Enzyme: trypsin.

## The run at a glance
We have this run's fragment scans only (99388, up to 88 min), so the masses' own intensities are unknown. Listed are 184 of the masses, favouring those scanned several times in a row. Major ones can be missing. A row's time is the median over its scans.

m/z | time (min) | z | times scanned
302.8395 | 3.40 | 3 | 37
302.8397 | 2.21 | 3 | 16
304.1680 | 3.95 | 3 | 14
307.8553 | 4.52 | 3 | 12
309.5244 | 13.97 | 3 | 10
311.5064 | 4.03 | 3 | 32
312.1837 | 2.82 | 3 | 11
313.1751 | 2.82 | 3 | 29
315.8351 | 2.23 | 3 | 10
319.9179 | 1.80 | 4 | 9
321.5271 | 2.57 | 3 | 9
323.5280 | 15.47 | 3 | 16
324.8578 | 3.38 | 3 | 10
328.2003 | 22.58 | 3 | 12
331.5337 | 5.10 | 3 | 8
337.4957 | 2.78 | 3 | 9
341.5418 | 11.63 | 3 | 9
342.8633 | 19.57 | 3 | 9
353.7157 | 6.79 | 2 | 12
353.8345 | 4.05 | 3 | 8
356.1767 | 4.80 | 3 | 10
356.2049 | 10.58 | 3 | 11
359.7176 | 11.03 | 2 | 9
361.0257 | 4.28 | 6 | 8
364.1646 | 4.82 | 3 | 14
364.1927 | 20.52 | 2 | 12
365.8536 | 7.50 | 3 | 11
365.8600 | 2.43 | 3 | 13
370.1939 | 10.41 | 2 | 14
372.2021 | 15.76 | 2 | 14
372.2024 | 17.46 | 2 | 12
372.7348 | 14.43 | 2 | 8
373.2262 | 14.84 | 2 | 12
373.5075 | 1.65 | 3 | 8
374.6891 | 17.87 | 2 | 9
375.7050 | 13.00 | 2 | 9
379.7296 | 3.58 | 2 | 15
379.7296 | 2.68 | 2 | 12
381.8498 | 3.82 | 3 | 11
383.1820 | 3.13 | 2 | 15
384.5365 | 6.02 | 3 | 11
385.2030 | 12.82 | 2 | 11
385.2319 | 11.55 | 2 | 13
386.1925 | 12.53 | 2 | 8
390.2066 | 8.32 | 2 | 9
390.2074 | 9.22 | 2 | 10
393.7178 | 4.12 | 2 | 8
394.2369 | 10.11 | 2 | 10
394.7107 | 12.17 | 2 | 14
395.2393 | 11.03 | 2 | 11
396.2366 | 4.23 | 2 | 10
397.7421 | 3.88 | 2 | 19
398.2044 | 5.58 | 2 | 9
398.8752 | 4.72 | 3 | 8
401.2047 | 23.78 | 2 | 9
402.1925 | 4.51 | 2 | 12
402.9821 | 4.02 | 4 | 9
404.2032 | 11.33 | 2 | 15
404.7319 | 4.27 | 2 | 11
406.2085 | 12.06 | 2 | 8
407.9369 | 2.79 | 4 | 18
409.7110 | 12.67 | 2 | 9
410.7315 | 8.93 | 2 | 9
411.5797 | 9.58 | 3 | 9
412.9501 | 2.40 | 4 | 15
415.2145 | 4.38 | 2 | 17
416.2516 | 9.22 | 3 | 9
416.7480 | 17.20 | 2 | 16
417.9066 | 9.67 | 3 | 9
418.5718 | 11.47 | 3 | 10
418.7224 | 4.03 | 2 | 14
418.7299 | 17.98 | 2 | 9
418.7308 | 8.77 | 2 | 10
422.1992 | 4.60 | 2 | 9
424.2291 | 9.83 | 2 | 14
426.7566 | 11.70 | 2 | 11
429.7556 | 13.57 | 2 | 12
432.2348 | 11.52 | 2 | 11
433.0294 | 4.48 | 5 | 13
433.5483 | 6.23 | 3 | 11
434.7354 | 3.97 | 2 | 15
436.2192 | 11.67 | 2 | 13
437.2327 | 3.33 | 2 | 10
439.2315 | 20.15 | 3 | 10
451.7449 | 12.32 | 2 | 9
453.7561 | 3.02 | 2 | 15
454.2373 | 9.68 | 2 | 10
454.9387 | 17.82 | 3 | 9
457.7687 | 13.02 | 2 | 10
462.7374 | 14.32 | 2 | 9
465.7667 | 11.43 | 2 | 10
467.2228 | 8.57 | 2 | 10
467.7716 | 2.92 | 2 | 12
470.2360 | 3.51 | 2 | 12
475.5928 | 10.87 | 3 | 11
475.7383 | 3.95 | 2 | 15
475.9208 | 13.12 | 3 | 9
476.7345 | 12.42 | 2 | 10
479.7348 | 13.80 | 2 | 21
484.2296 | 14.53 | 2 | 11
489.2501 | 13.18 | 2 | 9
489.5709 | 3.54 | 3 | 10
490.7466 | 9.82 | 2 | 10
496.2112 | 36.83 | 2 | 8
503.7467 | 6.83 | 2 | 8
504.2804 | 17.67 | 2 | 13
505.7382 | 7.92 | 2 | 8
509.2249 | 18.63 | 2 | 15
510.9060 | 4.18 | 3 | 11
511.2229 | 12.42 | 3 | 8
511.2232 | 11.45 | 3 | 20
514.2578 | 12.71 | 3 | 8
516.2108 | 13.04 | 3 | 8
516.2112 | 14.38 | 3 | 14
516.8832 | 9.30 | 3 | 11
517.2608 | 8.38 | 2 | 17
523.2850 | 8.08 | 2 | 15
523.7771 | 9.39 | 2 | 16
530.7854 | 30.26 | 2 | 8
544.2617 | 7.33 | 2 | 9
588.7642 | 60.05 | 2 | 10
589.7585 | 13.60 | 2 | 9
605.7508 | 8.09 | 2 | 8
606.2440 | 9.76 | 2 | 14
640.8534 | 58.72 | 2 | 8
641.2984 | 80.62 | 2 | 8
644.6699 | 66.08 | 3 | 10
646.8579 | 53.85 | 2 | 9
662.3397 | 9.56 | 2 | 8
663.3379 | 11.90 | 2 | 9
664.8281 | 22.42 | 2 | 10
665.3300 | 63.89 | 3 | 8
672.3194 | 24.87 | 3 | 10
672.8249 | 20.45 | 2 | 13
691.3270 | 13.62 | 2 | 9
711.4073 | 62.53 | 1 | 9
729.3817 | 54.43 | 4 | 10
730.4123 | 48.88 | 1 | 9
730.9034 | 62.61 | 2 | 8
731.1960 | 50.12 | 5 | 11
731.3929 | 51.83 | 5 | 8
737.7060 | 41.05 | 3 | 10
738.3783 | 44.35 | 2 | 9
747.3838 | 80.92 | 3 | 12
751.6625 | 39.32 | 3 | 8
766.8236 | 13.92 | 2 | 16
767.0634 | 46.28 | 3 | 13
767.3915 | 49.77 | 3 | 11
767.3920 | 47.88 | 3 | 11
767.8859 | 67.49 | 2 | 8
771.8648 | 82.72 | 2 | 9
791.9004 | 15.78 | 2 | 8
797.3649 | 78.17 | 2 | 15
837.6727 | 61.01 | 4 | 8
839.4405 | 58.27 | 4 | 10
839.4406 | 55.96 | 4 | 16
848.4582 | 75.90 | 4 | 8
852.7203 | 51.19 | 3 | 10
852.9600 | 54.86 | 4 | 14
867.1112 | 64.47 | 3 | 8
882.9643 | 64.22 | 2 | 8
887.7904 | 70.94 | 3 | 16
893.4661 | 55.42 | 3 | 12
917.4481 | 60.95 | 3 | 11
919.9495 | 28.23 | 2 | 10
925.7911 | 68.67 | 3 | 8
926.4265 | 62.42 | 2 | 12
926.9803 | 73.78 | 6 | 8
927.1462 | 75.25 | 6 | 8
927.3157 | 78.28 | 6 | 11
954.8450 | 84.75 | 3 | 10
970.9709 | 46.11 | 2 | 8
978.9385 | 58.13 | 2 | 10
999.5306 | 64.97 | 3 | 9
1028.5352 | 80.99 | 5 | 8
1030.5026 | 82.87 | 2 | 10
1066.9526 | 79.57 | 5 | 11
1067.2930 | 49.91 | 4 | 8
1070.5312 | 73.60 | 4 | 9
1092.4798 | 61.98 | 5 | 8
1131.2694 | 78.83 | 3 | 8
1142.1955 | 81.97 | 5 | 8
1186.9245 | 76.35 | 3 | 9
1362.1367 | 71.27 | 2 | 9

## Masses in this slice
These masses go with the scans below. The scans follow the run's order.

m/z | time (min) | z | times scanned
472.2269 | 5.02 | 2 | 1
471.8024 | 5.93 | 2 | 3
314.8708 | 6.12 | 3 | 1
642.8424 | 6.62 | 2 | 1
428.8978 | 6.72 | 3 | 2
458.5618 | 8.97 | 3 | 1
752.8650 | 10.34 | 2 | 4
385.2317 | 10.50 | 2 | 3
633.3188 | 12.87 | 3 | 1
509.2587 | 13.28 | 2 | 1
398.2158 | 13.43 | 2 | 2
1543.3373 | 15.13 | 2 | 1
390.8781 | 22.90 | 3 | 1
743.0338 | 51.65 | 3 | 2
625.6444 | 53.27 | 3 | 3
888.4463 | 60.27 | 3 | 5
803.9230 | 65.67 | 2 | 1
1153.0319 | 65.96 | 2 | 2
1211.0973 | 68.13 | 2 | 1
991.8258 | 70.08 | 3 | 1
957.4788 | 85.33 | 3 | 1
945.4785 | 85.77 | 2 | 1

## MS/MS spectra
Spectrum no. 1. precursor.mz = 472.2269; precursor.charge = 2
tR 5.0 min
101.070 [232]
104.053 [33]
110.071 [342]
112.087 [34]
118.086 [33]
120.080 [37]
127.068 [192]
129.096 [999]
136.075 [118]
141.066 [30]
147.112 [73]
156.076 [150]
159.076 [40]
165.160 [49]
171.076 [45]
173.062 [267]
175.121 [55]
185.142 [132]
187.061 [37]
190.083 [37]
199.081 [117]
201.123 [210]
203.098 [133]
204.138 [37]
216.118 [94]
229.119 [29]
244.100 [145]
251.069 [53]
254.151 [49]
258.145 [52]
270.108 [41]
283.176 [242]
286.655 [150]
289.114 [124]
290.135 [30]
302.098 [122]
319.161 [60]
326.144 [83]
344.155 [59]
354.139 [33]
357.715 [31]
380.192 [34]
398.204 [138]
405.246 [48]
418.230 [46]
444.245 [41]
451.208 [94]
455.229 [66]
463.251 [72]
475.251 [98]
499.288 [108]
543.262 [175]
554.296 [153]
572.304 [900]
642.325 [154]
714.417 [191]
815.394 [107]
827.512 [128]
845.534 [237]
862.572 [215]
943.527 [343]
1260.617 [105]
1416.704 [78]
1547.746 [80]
First choice: GADGAPGKDGV
Confidence: high
Next best: nothing close
Ion assignments: 118.086 = y1, 290.135 = y3, 418.230 = y4, 475.251 = y5, 572.304 = y6, 286.655 = y6^2, 815.394 = y9, 554.296 = y6-18, 354.139 = b5-18, 101.070 = a2, 283.176 = internal PGK, 398.204 = internal PGKD

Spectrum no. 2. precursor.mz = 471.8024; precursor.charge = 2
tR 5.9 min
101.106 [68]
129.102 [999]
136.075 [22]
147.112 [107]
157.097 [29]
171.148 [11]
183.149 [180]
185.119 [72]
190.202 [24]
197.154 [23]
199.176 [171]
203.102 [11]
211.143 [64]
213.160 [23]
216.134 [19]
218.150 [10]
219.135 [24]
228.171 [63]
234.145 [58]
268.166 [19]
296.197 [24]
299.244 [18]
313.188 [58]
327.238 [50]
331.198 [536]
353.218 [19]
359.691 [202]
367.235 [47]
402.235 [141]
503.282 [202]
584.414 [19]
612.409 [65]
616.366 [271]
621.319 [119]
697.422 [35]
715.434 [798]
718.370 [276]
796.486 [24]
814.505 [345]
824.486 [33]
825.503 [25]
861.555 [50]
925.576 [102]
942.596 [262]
First choice: KVVITAPSK
Confidence: high
Next best: nothing close
Ion assignments: 147.112 = y1, 234.145 = y2, 331.198 = y3, 402.235 = y4, 503.282 = y5, 616.366 = y6, 715.434 = y7, 814.505 = y8, 228.171 = b2, 327.238 = b3, 612.409 = b6, 796.486 = b8, 129.102 = y1-18, 216.134 = y2-18, 313.188 = y3-18, 697.422 = y7-18, 211.143 = b2-17, 101.106 = a1, 299.244 = a3, 584.414 = a6, 942.596 = prec, 213.160 = internal VI

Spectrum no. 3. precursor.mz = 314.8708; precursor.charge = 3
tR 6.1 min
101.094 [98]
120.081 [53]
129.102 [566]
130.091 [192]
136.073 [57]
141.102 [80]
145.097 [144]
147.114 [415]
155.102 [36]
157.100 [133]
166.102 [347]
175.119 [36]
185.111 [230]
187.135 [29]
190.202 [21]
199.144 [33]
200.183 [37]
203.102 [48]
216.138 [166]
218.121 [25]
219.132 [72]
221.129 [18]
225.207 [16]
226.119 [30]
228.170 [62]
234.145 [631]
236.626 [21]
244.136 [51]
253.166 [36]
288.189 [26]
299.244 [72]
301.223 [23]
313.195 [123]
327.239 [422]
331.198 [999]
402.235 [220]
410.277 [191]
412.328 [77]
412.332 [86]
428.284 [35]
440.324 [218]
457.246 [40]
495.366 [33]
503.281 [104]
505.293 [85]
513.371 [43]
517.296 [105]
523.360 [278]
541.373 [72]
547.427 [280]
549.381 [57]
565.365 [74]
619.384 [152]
The same neutral mass as scan 2, at another charge and at about the same time. The peaks in common include scan 2's b2, b3, y1, y2, y3, y4 and y5.
First choice: KVVITAPSK
Confidence: high
Next best: nothing close
Ion assignments: 147.114 = y1, 234.145 = y2, 331.198 = y3, 166.102 = y3^2, 402.235 = y4, 503.281 = y5, 228.170 = b2, 327.239 = b3, 440.324 = b4, 541.373 = b5, 129.102 = y1-18, 157.100 = y3-18^2, 523.360 = b5-18, 299.244 = a3, 412.328 = a4, 199.144 = internal VV

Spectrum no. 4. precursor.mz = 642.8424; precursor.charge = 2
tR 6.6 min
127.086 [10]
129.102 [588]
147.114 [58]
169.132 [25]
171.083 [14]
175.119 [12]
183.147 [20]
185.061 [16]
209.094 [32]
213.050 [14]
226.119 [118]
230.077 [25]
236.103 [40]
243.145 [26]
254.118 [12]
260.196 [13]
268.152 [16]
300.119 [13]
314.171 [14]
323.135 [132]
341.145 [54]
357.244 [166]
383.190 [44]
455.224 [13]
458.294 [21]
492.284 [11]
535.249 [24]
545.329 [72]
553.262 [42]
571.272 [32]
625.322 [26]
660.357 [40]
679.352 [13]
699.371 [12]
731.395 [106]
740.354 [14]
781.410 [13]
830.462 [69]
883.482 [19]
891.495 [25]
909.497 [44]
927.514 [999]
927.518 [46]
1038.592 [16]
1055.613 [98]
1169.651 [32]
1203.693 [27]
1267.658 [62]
First choice: DNKPVADSTPLK
Confidence: high
Next best: nothing close
Ion assignments: 147.114 = y1, 260.196 = y2, 357.244 = y3, 458.294 = y4, 545.329 = y5, 660.357 = y6, 731.395 = y7, 830.462 = y8, 927.514 = y9, 1055.613 = y10, 1169.651 = y11, 230.077 = b2, 455.224 = b4, 625.322 = b6, 740.354 = b7, 129.102 = y1-18, 909.497 = y9-18, 1038.592 = y10-17, 213.050 = b2-17, 341.145 = b3-17, 243.145 = internal NK, 383.190 = internal PVAD, 571.272 = internal PVADST

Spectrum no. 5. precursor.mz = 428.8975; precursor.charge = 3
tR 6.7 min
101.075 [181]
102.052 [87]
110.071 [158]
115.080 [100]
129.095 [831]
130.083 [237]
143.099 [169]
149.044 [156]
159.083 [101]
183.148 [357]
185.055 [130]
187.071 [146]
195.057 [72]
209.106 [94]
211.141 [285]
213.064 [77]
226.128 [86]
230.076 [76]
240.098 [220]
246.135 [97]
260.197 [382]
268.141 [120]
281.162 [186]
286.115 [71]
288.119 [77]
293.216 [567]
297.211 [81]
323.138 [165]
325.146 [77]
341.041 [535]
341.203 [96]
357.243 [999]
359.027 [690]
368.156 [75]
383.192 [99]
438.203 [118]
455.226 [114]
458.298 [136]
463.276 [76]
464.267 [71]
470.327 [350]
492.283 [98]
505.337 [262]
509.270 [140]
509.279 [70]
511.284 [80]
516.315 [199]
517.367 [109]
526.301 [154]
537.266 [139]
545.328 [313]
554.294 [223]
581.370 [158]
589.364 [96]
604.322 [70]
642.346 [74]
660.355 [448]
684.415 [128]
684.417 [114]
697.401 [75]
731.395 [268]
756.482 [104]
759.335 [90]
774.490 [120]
The same neutral mass as scan 4, in a different charge state and at about the same time. Shared peaks include that scan's b2, b4, y2, y4, y5, y6 and y7.
First choice: DNKPVADSTPLK
Confidence: high
Next best: nothing close
Ion assignments: 260.197 = y2, 458.298 = y4, 545.328 = y5, 660.355 = y6, 731.395 = y7, 464.267 = y9^2, 230.076 = b2, 455.226 = b4, 554.294 = b5, 642.346 = y6-18, 438.203 = b4-17, 537.266 = b5-17, 526.301 = a5, 383.192 = internal PVAD

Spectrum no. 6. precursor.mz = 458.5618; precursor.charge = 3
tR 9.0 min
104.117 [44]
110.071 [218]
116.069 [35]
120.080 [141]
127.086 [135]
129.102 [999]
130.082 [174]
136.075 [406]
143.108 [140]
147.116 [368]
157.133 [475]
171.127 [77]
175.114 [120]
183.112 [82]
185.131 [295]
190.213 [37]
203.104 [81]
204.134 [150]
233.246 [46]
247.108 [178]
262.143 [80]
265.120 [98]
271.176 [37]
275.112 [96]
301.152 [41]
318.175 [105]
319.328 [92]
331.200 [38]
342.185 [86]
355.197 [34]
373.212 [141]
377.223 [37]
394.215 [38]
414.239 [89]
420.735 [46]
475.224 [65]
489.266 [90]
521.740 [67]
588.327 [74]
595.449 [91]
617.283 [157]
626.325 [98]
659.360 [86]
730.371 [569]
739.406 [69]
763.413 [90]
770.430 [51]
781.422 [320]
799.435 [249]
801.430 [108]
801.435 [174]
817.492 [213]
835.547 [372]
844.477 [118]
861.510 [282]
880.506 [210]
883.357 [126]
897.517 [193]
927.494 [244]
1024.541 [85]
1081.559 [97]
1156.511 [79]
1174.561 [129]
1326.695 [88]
First choice: EYGPSTLHVQDK
Confidence: high
Next best: nothing close
Ion assignments: 147.116 = y1, 262.143 = y2, 489.266 = y4, 626.325 = y5, 739.406 = y6, 420.735 = y7^2, 927.494 = y8, 1024.541 = y9, 342.185 = y9^3, 1081.559 = y10, 129.102 = y1-18, 265.120 = a2, 110.071 = Imm-H, 136.075 = Imm-Y

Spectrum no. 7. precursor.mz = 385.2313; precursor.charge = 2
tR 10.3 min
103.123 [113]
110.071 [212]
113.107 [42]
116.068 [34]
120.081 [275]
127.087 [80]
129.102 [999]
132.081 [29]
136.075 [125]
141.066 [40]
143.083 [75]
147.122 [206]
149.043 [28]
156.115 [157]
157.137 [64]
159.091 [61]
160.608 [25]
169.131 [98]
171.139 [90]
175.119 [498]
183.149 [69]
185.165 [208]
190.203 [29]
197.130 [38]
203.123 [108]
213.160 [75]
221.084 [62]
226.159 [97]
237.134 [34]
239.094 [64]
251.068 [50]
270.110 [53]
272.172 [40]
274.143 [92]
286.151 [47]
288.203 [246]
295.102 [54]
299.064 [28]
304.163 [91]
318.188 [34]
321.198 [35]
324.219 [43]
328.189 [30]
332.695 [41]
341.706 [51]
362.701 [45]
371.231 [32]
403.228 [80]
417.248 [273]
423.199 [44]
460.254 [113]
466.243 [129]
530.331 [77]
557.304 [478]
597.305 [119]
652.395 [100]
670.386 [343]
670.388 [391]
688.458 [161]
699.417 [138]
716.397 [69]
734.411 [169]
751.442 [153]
First choice: IVPGDLR
Confidence: medium
Next best: nothing close
Ion assignments: 175.119 = y1, 288.203 = y2, 403.228 = y3, 460.254 = y4, 557.304 = y5, 213.160 = b2, 185.165 = a2, 270.110 = internal PGD

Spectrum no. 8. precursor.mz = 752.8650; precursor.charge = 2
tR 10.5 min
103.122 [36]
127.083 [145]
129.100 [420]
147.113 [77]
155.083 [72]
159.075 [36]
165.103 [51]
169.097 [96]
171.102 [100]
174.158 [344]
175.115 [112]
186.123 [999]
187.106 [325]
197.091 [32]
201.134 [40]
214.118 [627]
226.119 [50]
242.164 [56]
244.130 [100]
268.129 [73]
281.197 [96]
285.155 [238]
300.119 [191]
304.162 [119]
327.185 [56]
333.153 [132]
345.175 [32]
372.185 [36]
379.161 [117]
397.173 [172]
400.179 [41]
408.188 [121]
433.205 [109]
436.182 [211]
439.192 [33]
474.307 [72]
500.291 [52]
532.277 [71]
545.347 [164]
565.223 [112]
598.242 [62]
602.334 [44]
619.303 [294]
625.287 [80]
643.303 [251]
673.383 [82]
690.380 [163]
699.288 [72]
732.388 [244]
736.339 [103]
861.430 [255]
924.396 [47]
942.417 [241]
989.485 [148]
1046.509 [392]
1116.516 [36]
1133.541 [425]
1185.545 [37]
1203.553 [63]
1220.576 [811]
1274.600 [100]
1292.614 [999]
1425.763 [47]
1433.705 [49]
First choice: NVASSGQELSVEER
Confidence: high
Next best: nothing close
Ion assignments: 304.162 = y2, 433.205 = y3, 532.277 = y4, 619.303 = y5, 732.388 = y6, 861.430 = y7, 989.485 = y8, 1046.509 = y9, 1133.541 = y10, 1220.576 = y11, 214.118 = b2, 285.155 = b3, 372.185 = b4, 1116.516 = y10-17, 1203.553 = y11-17, 197.091 = b2-17, 268.129 = b3-17, 186.123 = a2, 159.075 = internal AS, 169.097 = internal SV-18, 187.106 = internal SV, 345.175 = internal VASS

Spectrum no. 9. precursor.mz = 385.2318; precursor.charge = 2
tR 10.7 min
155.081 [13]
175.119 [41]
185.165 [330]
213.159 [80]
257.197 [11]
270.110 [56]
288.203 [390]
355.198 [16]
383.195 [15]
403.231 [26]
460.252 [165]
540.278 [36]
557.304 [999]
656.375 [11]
First choice: IVPGDLR
Confidence: high
Next best: nothing close
Ion assignments: 175.119 = y1, 288.203 = y2, 403.231 = y3, 460.252 = y4, 557.304 = y5, 656.375 = y6, 213.159 = b2, 540.278 = y5-17, 185.165 = a2, 155.081 = internal PG, 270.110 = internal PGD, 383.195 = internal PGDL

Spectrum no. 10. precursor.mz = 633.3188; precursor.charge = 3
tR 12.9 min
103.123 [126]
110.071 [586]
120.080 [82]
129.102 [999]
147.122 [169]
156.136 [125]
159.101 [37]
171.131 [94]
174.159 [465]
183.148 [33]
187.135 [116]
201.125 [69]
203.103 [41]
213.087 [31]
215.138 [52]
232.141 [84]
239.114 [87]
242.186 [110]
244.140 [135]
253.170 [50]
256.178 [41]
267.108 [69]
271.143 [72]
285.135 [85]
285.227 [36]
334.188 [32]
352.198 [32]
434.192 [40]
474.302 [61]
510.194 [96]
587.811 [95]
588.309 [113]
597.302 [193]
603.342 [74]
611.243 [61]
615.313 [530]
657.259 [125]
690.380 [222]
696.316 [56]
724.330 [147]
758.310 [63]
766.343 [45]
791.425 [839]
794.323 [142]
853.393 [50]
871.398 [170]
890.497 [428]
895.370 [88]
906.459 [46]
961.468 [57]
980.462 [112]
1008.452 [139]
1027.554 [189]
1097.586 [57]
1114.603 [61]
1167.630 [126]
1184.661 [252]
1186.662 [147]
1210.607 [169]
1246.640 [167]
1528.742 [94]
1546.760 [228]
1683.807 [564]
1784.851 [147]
First choice: ITHEQDFHVTSETVVR
Confidence: high
Next best: nothing close
Ion assignments: 187.135 = y3^2, 474.302 = y4, 603.342 = y5, 690.380 = y6, 791.425 = y7, 890.497 = y8, 1027.554 = y9, 587.811 = y10^2, 1546.760 = y13, 1683.807 = y14, 1784.851 = y15, 215.138 = b2, 352.198 = b3, 724.330 = b6, 871.398 = b7, 1008.452 = b8, 256.178 = y2-18, 1528.742 = y13-18, 334.188 = b3-18, 853.393 = b7-18, 980.462 = a8, 201.125 = internal VT, 239.114 = internal TH, 267.108 = internal HE, 285.135 = internal FH, 510.194 = internal HEQD, 110.071 = Imm-H, 120.080 = Imm-F, 588.309 = y10^2 M+1

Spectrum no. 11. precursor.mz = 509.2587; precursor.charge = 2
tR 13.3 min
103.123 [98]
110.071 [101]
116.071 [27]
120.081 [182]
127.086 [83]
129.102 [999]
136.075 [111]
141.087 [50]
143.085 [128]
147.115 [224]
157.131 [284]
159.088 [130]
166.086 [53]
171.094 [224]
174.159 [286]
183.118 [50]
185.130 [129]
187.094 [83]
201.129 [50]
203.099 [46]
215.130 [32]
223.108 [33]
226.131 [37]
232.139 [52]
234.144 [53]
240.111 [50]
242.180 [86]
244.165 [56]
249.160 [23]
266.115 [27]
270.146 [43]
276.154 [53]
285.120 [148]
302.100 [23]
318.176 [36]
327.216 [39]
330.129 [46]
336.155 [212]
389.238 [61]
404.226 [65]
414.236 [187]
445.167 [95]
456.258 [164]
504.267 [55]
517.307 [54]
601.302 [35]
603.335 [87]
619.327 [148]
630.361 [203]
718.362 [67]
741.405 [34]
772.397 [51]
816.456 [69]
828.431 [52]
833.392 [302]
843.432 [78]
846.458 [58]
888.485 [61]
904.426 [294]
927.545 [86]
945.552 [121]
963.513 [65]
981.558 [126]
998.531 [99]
First choice: LADDVDLEK
Confidence: high
Next best: nothing close
Ion assignments: 147.115 = y1, 276.154 = y2, 389.238 = y3, 504.267 = y4, 603.335 = y5, 718.362 = y6, 833.392 = y7, 904.426 = y8, 185.130 = b2, 129.102 = y1-18, 157.131 = a2, 302.100 = internal ADD, 330.129 = internal DDV

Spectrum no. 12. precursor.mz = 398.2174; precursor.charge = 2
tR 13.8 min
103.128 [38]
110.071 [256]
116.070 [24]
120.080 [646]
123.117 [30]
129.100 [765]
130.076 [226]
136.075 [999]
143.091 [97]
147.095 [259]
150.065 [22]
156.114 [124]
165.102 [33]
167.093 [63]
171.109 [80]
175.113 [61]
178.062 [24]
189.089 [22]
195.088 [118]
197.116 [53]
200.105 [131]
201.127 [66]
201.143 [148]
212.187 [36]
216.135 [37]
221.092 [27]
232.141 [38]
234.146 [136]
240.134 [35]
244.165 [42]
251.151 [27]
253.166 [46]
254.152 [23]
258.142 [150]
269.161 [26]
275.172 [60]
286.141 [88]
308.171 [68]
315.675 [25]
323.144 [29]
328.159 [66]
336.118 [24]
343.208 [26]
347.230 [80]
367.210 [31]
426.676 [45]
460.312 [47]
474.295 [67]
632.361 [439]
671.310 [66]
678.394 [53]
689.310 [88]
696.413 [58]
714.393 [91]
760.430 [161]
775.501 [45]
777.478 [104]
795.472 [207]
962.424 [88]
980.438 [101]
First choice: YGDLLSK
Confidence: high
Next best: nothing close
Ion assignments: 234.146 = y2, 347.230 = y3, 460.312 = y4, 632.361 = y6, 221.092 = b2, 336.118 = b3, 216.135 = y2-18, 308.171 = y6-17^2, 286.141 = internal GDL, 136.075 = Imm-Y

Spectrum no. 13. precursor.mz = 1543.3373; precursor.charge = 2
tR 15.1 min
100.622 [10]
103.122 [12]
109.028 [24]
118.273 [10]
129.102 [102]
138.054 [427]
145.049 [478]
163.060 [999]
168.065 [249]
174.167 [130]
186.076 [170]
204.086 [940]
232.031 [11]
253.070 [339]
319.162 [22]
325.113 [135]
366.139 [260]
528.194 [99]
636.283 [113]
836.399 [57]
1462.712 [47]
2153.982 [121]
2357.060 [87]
First choice: no reliable match

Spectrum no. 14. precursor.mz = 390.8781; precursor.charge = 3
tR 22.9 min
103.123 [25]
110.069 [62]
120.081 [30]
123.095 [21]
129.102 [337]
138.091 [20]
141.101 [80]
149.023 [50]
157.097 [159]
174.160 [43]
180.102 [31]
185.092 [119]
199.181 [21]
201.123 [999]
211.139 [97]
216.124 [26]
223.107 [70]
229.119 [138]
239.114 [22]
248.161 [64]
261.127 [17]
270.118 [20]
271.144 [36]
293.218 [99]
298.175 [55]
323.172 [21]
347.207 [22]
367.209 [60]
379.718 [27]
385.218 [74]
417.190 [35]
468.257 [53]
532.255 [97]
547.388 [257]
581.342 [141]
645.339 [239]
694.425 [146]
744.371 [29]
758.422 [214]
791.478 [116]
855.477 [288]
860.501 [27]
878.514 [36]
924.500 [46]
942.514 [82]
First choice: DLSPLLM[Oxidation]HTK
Confidence: high
Next best: nothing close
Ion assignments: 248.161 = y2, 385.218 = y3, 532.255 = y4, 645.339 = y5, 323.172 = y5^2, 758.422 = y6, 379.718 = y6^2, 855.477 = y7, 942.514 = y8, 229.119 = b2, 129.102 = y1-18, 367.209 = y3-18, 468.257 = y4-64, 581.342 = y5-64, 694.425 = y6-64, 791.478 = y7-64, 878.514 = y8-64, 924.500 = y8-18, 201.123 = a2, 157.097 = internal SP-28, 185.092 = internal SP, 239.114 = internal HT, 261.127 = internal LM[Oxidation], 298.175 = internal LSP, 110.069 = Imm-H

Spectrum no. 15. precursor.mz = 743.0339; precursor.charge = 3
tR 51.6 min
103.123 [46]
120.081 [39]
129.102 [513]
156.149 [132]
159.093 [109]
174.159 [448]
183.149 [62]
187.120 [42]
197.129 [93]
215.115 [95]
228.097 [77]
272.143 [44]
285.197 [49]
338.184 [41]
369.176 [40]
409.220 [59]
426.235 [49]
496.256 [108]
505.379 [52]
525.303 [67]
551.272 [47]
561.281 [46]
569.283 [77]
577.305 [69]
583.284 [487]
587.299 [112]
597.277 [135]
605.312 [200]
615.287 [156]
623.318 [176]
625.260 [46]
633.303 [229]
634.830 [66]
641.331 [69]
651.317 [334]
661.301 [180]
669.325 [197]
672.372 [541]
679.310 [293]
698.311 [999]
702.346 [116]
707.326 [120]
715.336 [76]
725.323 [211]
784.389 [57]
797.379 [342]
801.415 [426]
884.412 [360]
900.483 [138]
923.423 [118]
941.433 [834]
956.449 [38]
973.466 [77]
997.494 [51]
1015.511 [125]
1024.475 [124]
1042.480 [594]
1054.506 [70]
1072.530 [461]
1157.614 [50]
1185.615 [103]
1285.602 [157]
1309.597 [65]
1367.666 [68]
First choice: VPITNFEVDGLTGSVDSSAYR
Confidence: high
Next best: nothing close
Ion assignments: 338.184 = y2, 409.220 = y3, 496.256 = y4, 583.284 = y5, 698.311 = y6, 797.379 = y7, 884.412 = y8, 941.433 = y9, 1042.480 = y10, 197.129 = b2, 525.303 = b5, 672.372 = b6, 801.415 = b7, 900.483 = b8, 1015.511 = b9, 1072.530 = b10, 1185.615 = b11, 923.423 = y9-18, 1024.475 = y10-18, 569.283 = y11-18^2, 1309.597 = y13-18, 784.389 = b7-17, 997.494 = b9-18, 1157.614 = a11, 426.235 = internal PITN, 702.346 = internal PITNFE, 120.081 = Imm-F

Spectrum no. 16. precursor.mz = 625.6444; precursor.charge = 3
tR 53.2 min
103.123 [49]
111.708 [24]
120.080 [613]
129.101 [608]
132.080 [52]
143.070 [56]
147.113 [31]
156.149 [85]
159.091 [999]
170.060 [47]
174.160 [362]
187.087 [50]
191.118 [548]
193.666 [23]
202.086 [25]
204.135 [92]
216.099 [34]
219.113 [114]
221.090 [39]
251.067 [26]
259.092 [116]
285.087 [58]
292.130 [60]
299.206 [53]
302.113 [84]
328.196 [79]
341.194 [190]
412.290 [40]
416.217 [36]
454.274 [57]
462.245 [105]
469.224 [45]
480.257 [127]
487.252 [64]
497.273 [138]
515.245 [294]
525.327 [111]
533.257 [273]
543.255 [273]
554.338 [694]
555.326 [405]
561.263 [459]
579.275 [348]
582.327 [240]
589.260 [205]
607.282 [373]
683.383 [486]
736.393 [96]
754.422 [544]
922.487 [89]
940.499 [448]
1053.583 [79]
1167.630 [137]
First choice: AFWDSTGGLWATGALHGK
Confidence: high
Next best: nothing close
Ion assignments: 147.113 = y1, 204.135 = y2, 341.194 = y3, 454.274 = y4, 582.327 = y6, 683.383 = y7, 754.422 = y8, 940.499 = y9, 1053.583 = y10, 1167.630 = y12, 219.113 = b2, 129.101 = y1-18, 922.487 = y9-18, 462.245 = y9-17^2, 191.118 = a2, 216.099 = internal TGG, 302.113 = internal WD, 120.080 = Imm-F, 159.091 = Imm-W

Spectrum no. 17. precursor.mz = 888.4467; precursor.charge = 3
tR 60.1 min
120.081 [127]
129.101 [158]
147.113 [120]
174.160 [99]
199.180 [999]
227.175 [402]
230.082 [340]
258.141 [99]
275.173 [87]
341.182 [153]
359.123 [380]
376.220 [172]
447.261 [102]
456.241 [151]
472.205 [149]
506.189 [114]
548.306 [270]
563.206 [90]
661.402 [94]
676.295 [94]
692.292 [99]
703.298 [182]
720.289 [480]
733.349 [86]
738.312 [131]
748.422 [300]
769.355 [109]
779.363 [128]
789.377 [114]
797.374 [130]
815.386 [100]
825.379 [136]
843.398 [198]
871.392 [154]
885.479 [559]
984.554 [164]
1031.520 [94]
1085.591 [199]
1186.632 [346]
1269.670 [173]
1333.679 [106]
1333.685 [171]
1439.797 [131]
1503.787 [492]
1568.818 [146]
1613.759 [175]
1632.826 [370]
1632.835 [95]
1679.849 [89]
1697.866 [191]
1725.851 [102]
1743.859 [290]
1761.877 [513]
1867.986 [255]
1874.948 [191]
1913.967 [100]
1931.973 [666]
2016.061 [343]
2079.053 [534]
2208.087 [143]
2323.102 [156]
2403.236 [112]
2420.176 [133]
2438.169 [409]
First choice: IINDEFGIEEGLM[Oxidation]TTVHSITATQK
Confidence: high
Next best: nothing close
Ion assignments: 147.113 = y1, 275.173 = y2, 376.220 = y3, 447.261 = y4, 548.306 = y5, 748.422 = y7, 885.479 = y8, 984.554 = y9, 1085.591 = y10, 1186.632 = y11, 1333.679 = y12, 1503.787 = y14, 1632.826 = y15, 1761.877 = y16, 1874.948 = y17, 1931.973 = y18, 2079.053 = y19, 2208.087 = y20, 2323.102 = y21, 227.175 = b2, 456.241 = b4, 789.377 = b7, 1031.520 = b9, 129.101 = y1-18, 258.141 = y2-17, 1697.866 = y16-64, 1743.859 = y16-18, 1867.986 = y18-64, 1913.967 = y18-18, 199.180 = a2, 472.205 = internal INDE, 506.189 = internal NDEF, 120.081 = Imm-F

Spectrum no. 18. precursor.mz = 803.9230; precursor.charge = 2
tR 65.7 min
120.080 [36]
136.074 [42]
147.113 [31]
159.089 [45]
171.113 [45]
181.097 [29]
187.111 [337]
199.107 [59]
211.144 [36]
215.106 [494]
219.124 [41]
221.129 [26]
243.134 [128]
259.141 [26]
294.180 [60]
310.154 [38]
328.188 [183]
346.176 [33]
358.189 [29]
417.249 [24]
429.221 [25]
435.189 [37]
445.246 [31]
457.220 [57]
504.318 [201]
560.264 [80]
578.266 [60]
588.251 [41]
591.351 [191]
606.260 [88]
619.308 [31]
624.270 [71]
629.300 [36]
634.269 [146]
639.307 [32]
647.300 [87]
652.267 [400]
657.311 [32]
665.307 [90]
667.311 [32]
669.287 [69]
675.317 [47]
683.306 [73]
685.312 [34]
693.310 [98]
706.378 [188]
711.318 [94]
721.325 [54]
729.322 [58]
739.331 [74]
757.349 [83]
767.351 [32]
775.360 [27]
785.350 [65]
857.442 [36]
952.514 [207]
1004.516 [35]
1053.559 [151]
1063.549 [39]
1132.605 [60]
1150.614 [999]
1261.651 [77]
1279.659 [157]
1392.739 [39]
First choice: DVIEPTFVDSPLFK
Confidence: high
Next best: nothing close
Ion assignments: 147.113 = y1, 294.180 = y2, 504.318 = y4, 591.351 = y5, 706.378 = y6, 952.514 = y8, 1053.559 = y9, 1150.614 = y10, 1279.659 = y11, 1392.739 = y12, 328.188 = b3, 1132.605 = y10-18, 1261.651 = y11-18, 187.111 = a2, 171.113 = internal PT-28, 181.097 = internal PT-18, 199.107 = internal PT, 211.144 = internal PL, 243.134 = internal IE, 346.176 = internal PTF, 445.246 = internal PTFV, 647.300 = internal PTFVDS, 120.080 = Imm-F

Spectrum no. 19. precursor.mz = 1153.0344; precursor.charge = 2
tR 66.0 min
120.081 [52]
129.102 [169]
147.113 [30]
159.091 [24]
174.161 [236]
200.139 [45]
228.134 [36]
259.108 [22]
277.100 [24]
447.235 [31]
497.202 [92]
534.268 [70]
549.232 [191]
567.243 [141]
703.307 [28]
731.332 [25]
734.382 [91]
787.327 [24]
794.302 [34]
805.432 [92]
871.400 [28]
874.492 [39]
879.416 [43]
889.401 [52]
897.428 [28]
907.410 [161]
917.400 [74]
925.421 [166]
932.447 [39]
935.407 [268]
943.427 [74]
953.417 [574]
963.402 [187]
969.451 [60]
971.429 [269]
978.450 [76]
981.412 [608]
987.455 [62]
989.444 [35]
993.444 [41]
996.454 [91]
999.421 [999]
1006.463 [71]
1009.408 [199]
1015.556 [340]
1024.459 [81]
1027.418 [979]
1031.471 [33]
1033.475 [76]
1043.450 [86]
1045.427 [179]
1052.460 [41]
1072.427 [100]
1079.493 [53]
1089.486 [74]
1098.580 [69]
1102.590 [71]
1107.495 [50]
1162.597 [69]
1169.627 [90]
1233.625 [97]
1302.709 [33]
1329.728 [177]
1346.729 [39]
First choice: EFGFSDEM[Oxidation]IAM[Oxidation]PIASLSGGWK
Confidence: low
Next best: nothing close
Ion assignments: 147.113 = y1, 447.235 = y4, 534.268 = y5, 734.382 = y7, 1015.556 = y10, 1162.597 = y11, 1233.625 = y12, 1346.729 = y13, 1072.427 = b9, 129.102 = y1-18, 1169.627 = y12-64, 1006.463 = y19-17^2, 1079.493 = y20-18^2, 259.108 = b2-18, 794.302 = b7-18, 120.081 = Imm-F, 159.091 = Imm-W

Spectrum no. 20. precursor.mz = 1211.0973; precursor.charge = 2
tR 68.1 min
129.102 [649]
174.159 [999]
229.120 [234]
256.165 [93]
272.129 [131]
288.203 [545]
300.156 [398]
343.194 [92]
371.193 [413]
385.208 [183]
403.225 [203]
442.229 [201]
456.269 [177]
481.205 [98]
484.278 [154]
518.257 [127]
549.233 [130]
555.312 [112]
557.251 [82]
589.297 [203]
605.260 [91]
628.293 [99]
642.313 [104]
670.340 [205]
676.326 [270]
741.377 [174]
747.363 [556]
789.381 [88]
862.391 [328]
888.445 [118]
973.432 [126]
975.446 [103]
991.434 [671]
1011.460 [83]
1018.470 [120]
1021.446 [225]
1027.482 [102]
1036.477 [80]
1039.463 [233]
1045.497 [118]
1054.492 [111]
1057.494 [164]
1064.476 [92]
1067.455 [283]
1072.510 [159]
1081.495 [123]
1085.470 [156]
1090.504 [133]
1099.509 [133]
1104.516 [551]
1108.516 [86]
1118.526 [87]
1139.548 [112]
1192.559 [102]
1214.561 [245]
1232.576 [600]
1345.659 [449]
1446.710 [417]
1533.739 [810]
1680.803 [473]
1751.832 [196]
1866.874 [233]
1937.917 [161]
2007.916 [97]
First choice: VEAALADAFSTLQIEDASADDLR
Confidence: high
Next best: nothing close
Ion assignments: 288.203 = y2, 403.225 = y3, 518.257 = y4, 589.297 = y5, 676.326 = y6, 747.363 = y7, 862.391 = y8, 991.434 = y9, 1104.516 = y10, 1232.576 = y11, 1345.659 = y12, 1446.710 = y13, 1533.739 = y14, 1680.803 = y15, 1751.832 = y16, 1866.874 = y17, 1937.917 = y18, 229.120 = b2, 300.156 = b3, 371.193 = b4, 484.278 = b5, 555.312 = b6, 670.340 = b7, 741.377 = b8, 888.445 = b9, 973.432 = y9-18, 1214.561 = y11-18, 256.165 = internal AAL, 385.208 = internal EAAL

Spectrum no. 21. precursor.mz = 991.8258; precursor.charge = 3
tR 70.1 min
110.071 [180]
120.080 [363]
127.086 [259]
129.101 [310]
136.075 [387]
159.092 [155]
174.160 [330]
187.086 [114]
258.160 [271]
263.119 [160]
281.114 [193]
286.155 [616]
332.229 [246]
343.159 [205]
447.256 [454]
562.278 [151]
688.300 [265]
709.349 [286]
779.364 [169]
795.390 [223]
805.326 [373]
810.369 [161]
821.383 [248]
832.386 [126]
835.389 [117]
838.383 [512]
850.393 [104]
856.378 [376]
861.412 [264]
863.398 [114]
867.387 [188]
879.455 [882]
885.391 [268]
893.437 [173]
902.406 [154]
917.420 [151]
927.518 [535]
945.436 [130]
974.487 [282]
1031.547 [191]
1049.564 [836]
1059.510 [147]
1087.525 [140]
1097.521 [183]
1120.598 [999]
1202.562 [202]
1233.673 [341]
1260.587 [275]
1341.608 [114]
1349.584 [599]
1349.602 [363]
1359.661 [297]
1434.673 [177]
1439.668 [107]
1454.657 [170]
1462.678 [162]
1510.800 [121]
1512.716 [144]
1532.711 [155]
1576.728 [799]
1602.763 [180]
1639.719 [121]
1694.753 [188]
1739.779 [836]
First choice: VWLSFTHDTDM[Oxidation]INYLAGIGLFDN[Deamidated]GKK at M+1
Confidence: medium
Next best: nothing close
Ion assignments: 332.229 = y3, 447.256 = y4, 562.278 = y5, 709.349 = y6, 879.455 = y8, 1049.564 = y10, 1120.598 = y11, 1233.673 = y12, 1510.800 = y14, 286.155 = b2, 1087.525 = b9, 1202.562 = b10, 1349.584 = b11, 1462.678 = b12, 1576.728 = b13, 1739.779 = b14, 1349.602 = b24^2, 129.101 = y1-18, 1031.547 = y10-18, 1512.716 = b13-64, 258.160 = a2, 1434.673 = a12, 110.071 = Imm-H, 120.080 = Imm-F, 136.075 = Imm-Y, 159.092 = Imm-W

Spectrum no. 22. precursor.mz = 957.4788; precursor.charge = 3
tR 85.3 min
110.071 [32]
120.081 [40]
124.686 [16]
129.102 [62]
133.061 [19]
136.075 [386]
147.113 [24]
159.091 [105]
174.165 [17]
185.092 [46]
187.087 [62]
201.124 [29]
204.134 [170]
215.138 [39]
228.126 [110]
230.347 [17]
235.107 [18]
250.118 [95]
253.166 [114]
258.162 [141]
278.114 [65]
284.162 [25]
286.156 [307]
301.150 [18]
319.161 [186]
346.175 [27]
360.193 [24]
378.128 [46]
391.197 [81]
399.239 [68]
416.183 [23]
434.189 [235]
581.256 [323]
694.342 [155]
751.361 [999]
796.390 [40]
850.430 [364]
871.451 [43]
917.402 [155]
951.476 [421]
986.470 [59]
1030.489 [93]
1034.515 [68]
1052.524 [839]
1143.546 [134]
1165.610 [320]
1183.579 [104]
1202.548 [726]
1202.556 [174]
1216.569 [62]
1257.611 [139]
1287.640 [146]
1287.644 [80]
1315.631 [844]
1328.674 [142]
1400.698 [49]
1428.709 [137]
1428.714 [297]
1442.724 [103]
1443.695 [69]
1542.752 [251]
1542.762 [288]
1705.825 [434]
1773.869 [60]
First choice: VWLSFTHDTDILNYLTTVGLFDDGK
Confidence: high
Next best: nothing close
Ion assignments: 147.113 = y1, 204.134 = y2, 319.161 = y3, 434.189 = y4, 581.256 = y5, 694.342 = y6, 751.361 = y7, 850.430 = y8, 951.476 = y9, 1052.524 = y10, 1165.610 = y11, 1328.674 = y12, 1442.724 = y13, 286.156 = b2, 399.239 = b3, 871.451 = b7, 986.470 = b8, 1202.548 = b10, 1315.631 = b11, 1428.714 = b12, 1542.762 = b13, 1705.825 = b14, 129.102 = y1-18, 301.150 = y3-18, 1034.515 = y10-18, 258.162 = a2, 1287.640 = a11, 201.124 = internal LS, 215.138 = internal LT, 235.107 = internal SF, 250.118 = internal NY-28, 278.114 = internal NY, 378.128 = internal FDD, 391.197 = internal LNY, 110.071 = Imm-H, 120.081 = Imm-F, 136.075 = Imm-Y, 159.091 = Imm-W

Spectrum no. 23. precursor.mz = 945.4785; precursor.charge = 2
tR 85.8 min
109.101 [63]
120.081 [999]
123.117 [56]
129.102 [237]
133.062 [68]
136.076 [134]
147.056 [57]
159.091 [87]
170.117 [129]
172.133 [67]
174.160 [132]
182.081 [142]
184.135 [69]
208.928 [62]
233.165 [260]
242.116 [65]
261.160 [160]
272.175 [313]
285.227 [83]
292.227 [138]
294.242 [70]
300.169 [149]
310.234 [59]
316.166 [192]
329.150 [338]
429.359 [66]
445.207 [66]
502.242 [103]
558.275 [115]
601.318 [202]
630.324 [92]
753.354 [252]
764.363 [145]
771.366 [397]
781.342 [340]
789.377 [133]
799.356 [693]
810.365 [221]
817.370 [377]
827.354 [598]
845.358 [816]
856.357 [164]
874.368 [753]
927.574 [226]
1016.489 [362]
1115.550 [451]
First choice: WIMAVAESQVFSVLFY
Confidence: fairly high
Next best: nothing close
Ion assignments: 182.081 = y1, 329.150 = y2, 300.169 = b2, 502.242 = b4, 601.318 = b5, 1016.489 = b9, 1115.550 = b10, 272.175 = a2, 316.166 = internal IMA, 120.081 = Imm-F, 136.076 = Imm-Y, 159.091 = Imm-W

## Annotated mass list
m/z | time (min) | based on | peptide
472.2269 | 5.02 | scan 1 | GADGAPGKDGV
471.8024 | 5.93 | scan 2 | KVVITAPSK
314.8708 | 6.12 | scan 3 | KVVITAPSK
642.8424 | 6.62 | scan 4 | DNKPVADSTPLK
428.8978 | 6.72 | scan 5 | DNKPVADSTPLK
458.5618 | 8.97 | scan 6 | EYGPSTLHVQDK
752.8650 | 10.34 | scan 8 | NVASSGQELSVEER
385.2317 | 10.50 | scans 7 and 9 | IVPGDLR
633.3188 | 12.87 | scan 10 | ITHEQDFHVTSETVVR
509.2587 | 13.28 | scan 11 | LADDVDLEK
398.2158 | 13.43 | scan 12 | YGDLLSK
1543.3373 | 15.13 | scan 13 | no label
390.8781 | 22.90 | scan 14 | DLSPLLM[Oxidation]HTK
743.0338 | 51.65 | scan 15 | VPITNFEVDGLTGSVDSSAYR
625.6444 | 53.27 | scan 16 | AFWDSTGGLWATGALHGK
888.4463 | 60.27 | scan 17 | IINDEFGIEEGLM[Oxidation]TTVHSITATQK
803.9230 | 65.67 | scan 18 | DVIEPTFVDSPLFK
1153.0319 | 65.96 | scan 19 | EFGFSDEM[Oxidation]IAM[Oxidation]PIASLSGGWK (only a guess)
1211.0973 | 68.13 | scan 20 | VEAALADAFSTLQIEDASADDLR
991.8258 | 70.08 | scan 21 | VWLSFTHDTDM[Oxidation]INYLAGIGLFDN[Deamidated]GKK at M+1 (uncertain)
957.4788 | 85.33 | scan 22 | VWLSFTHDTDILNYLTTVGLFDDGK
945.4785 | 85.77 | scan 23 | WIMAVAESQVFSVLFY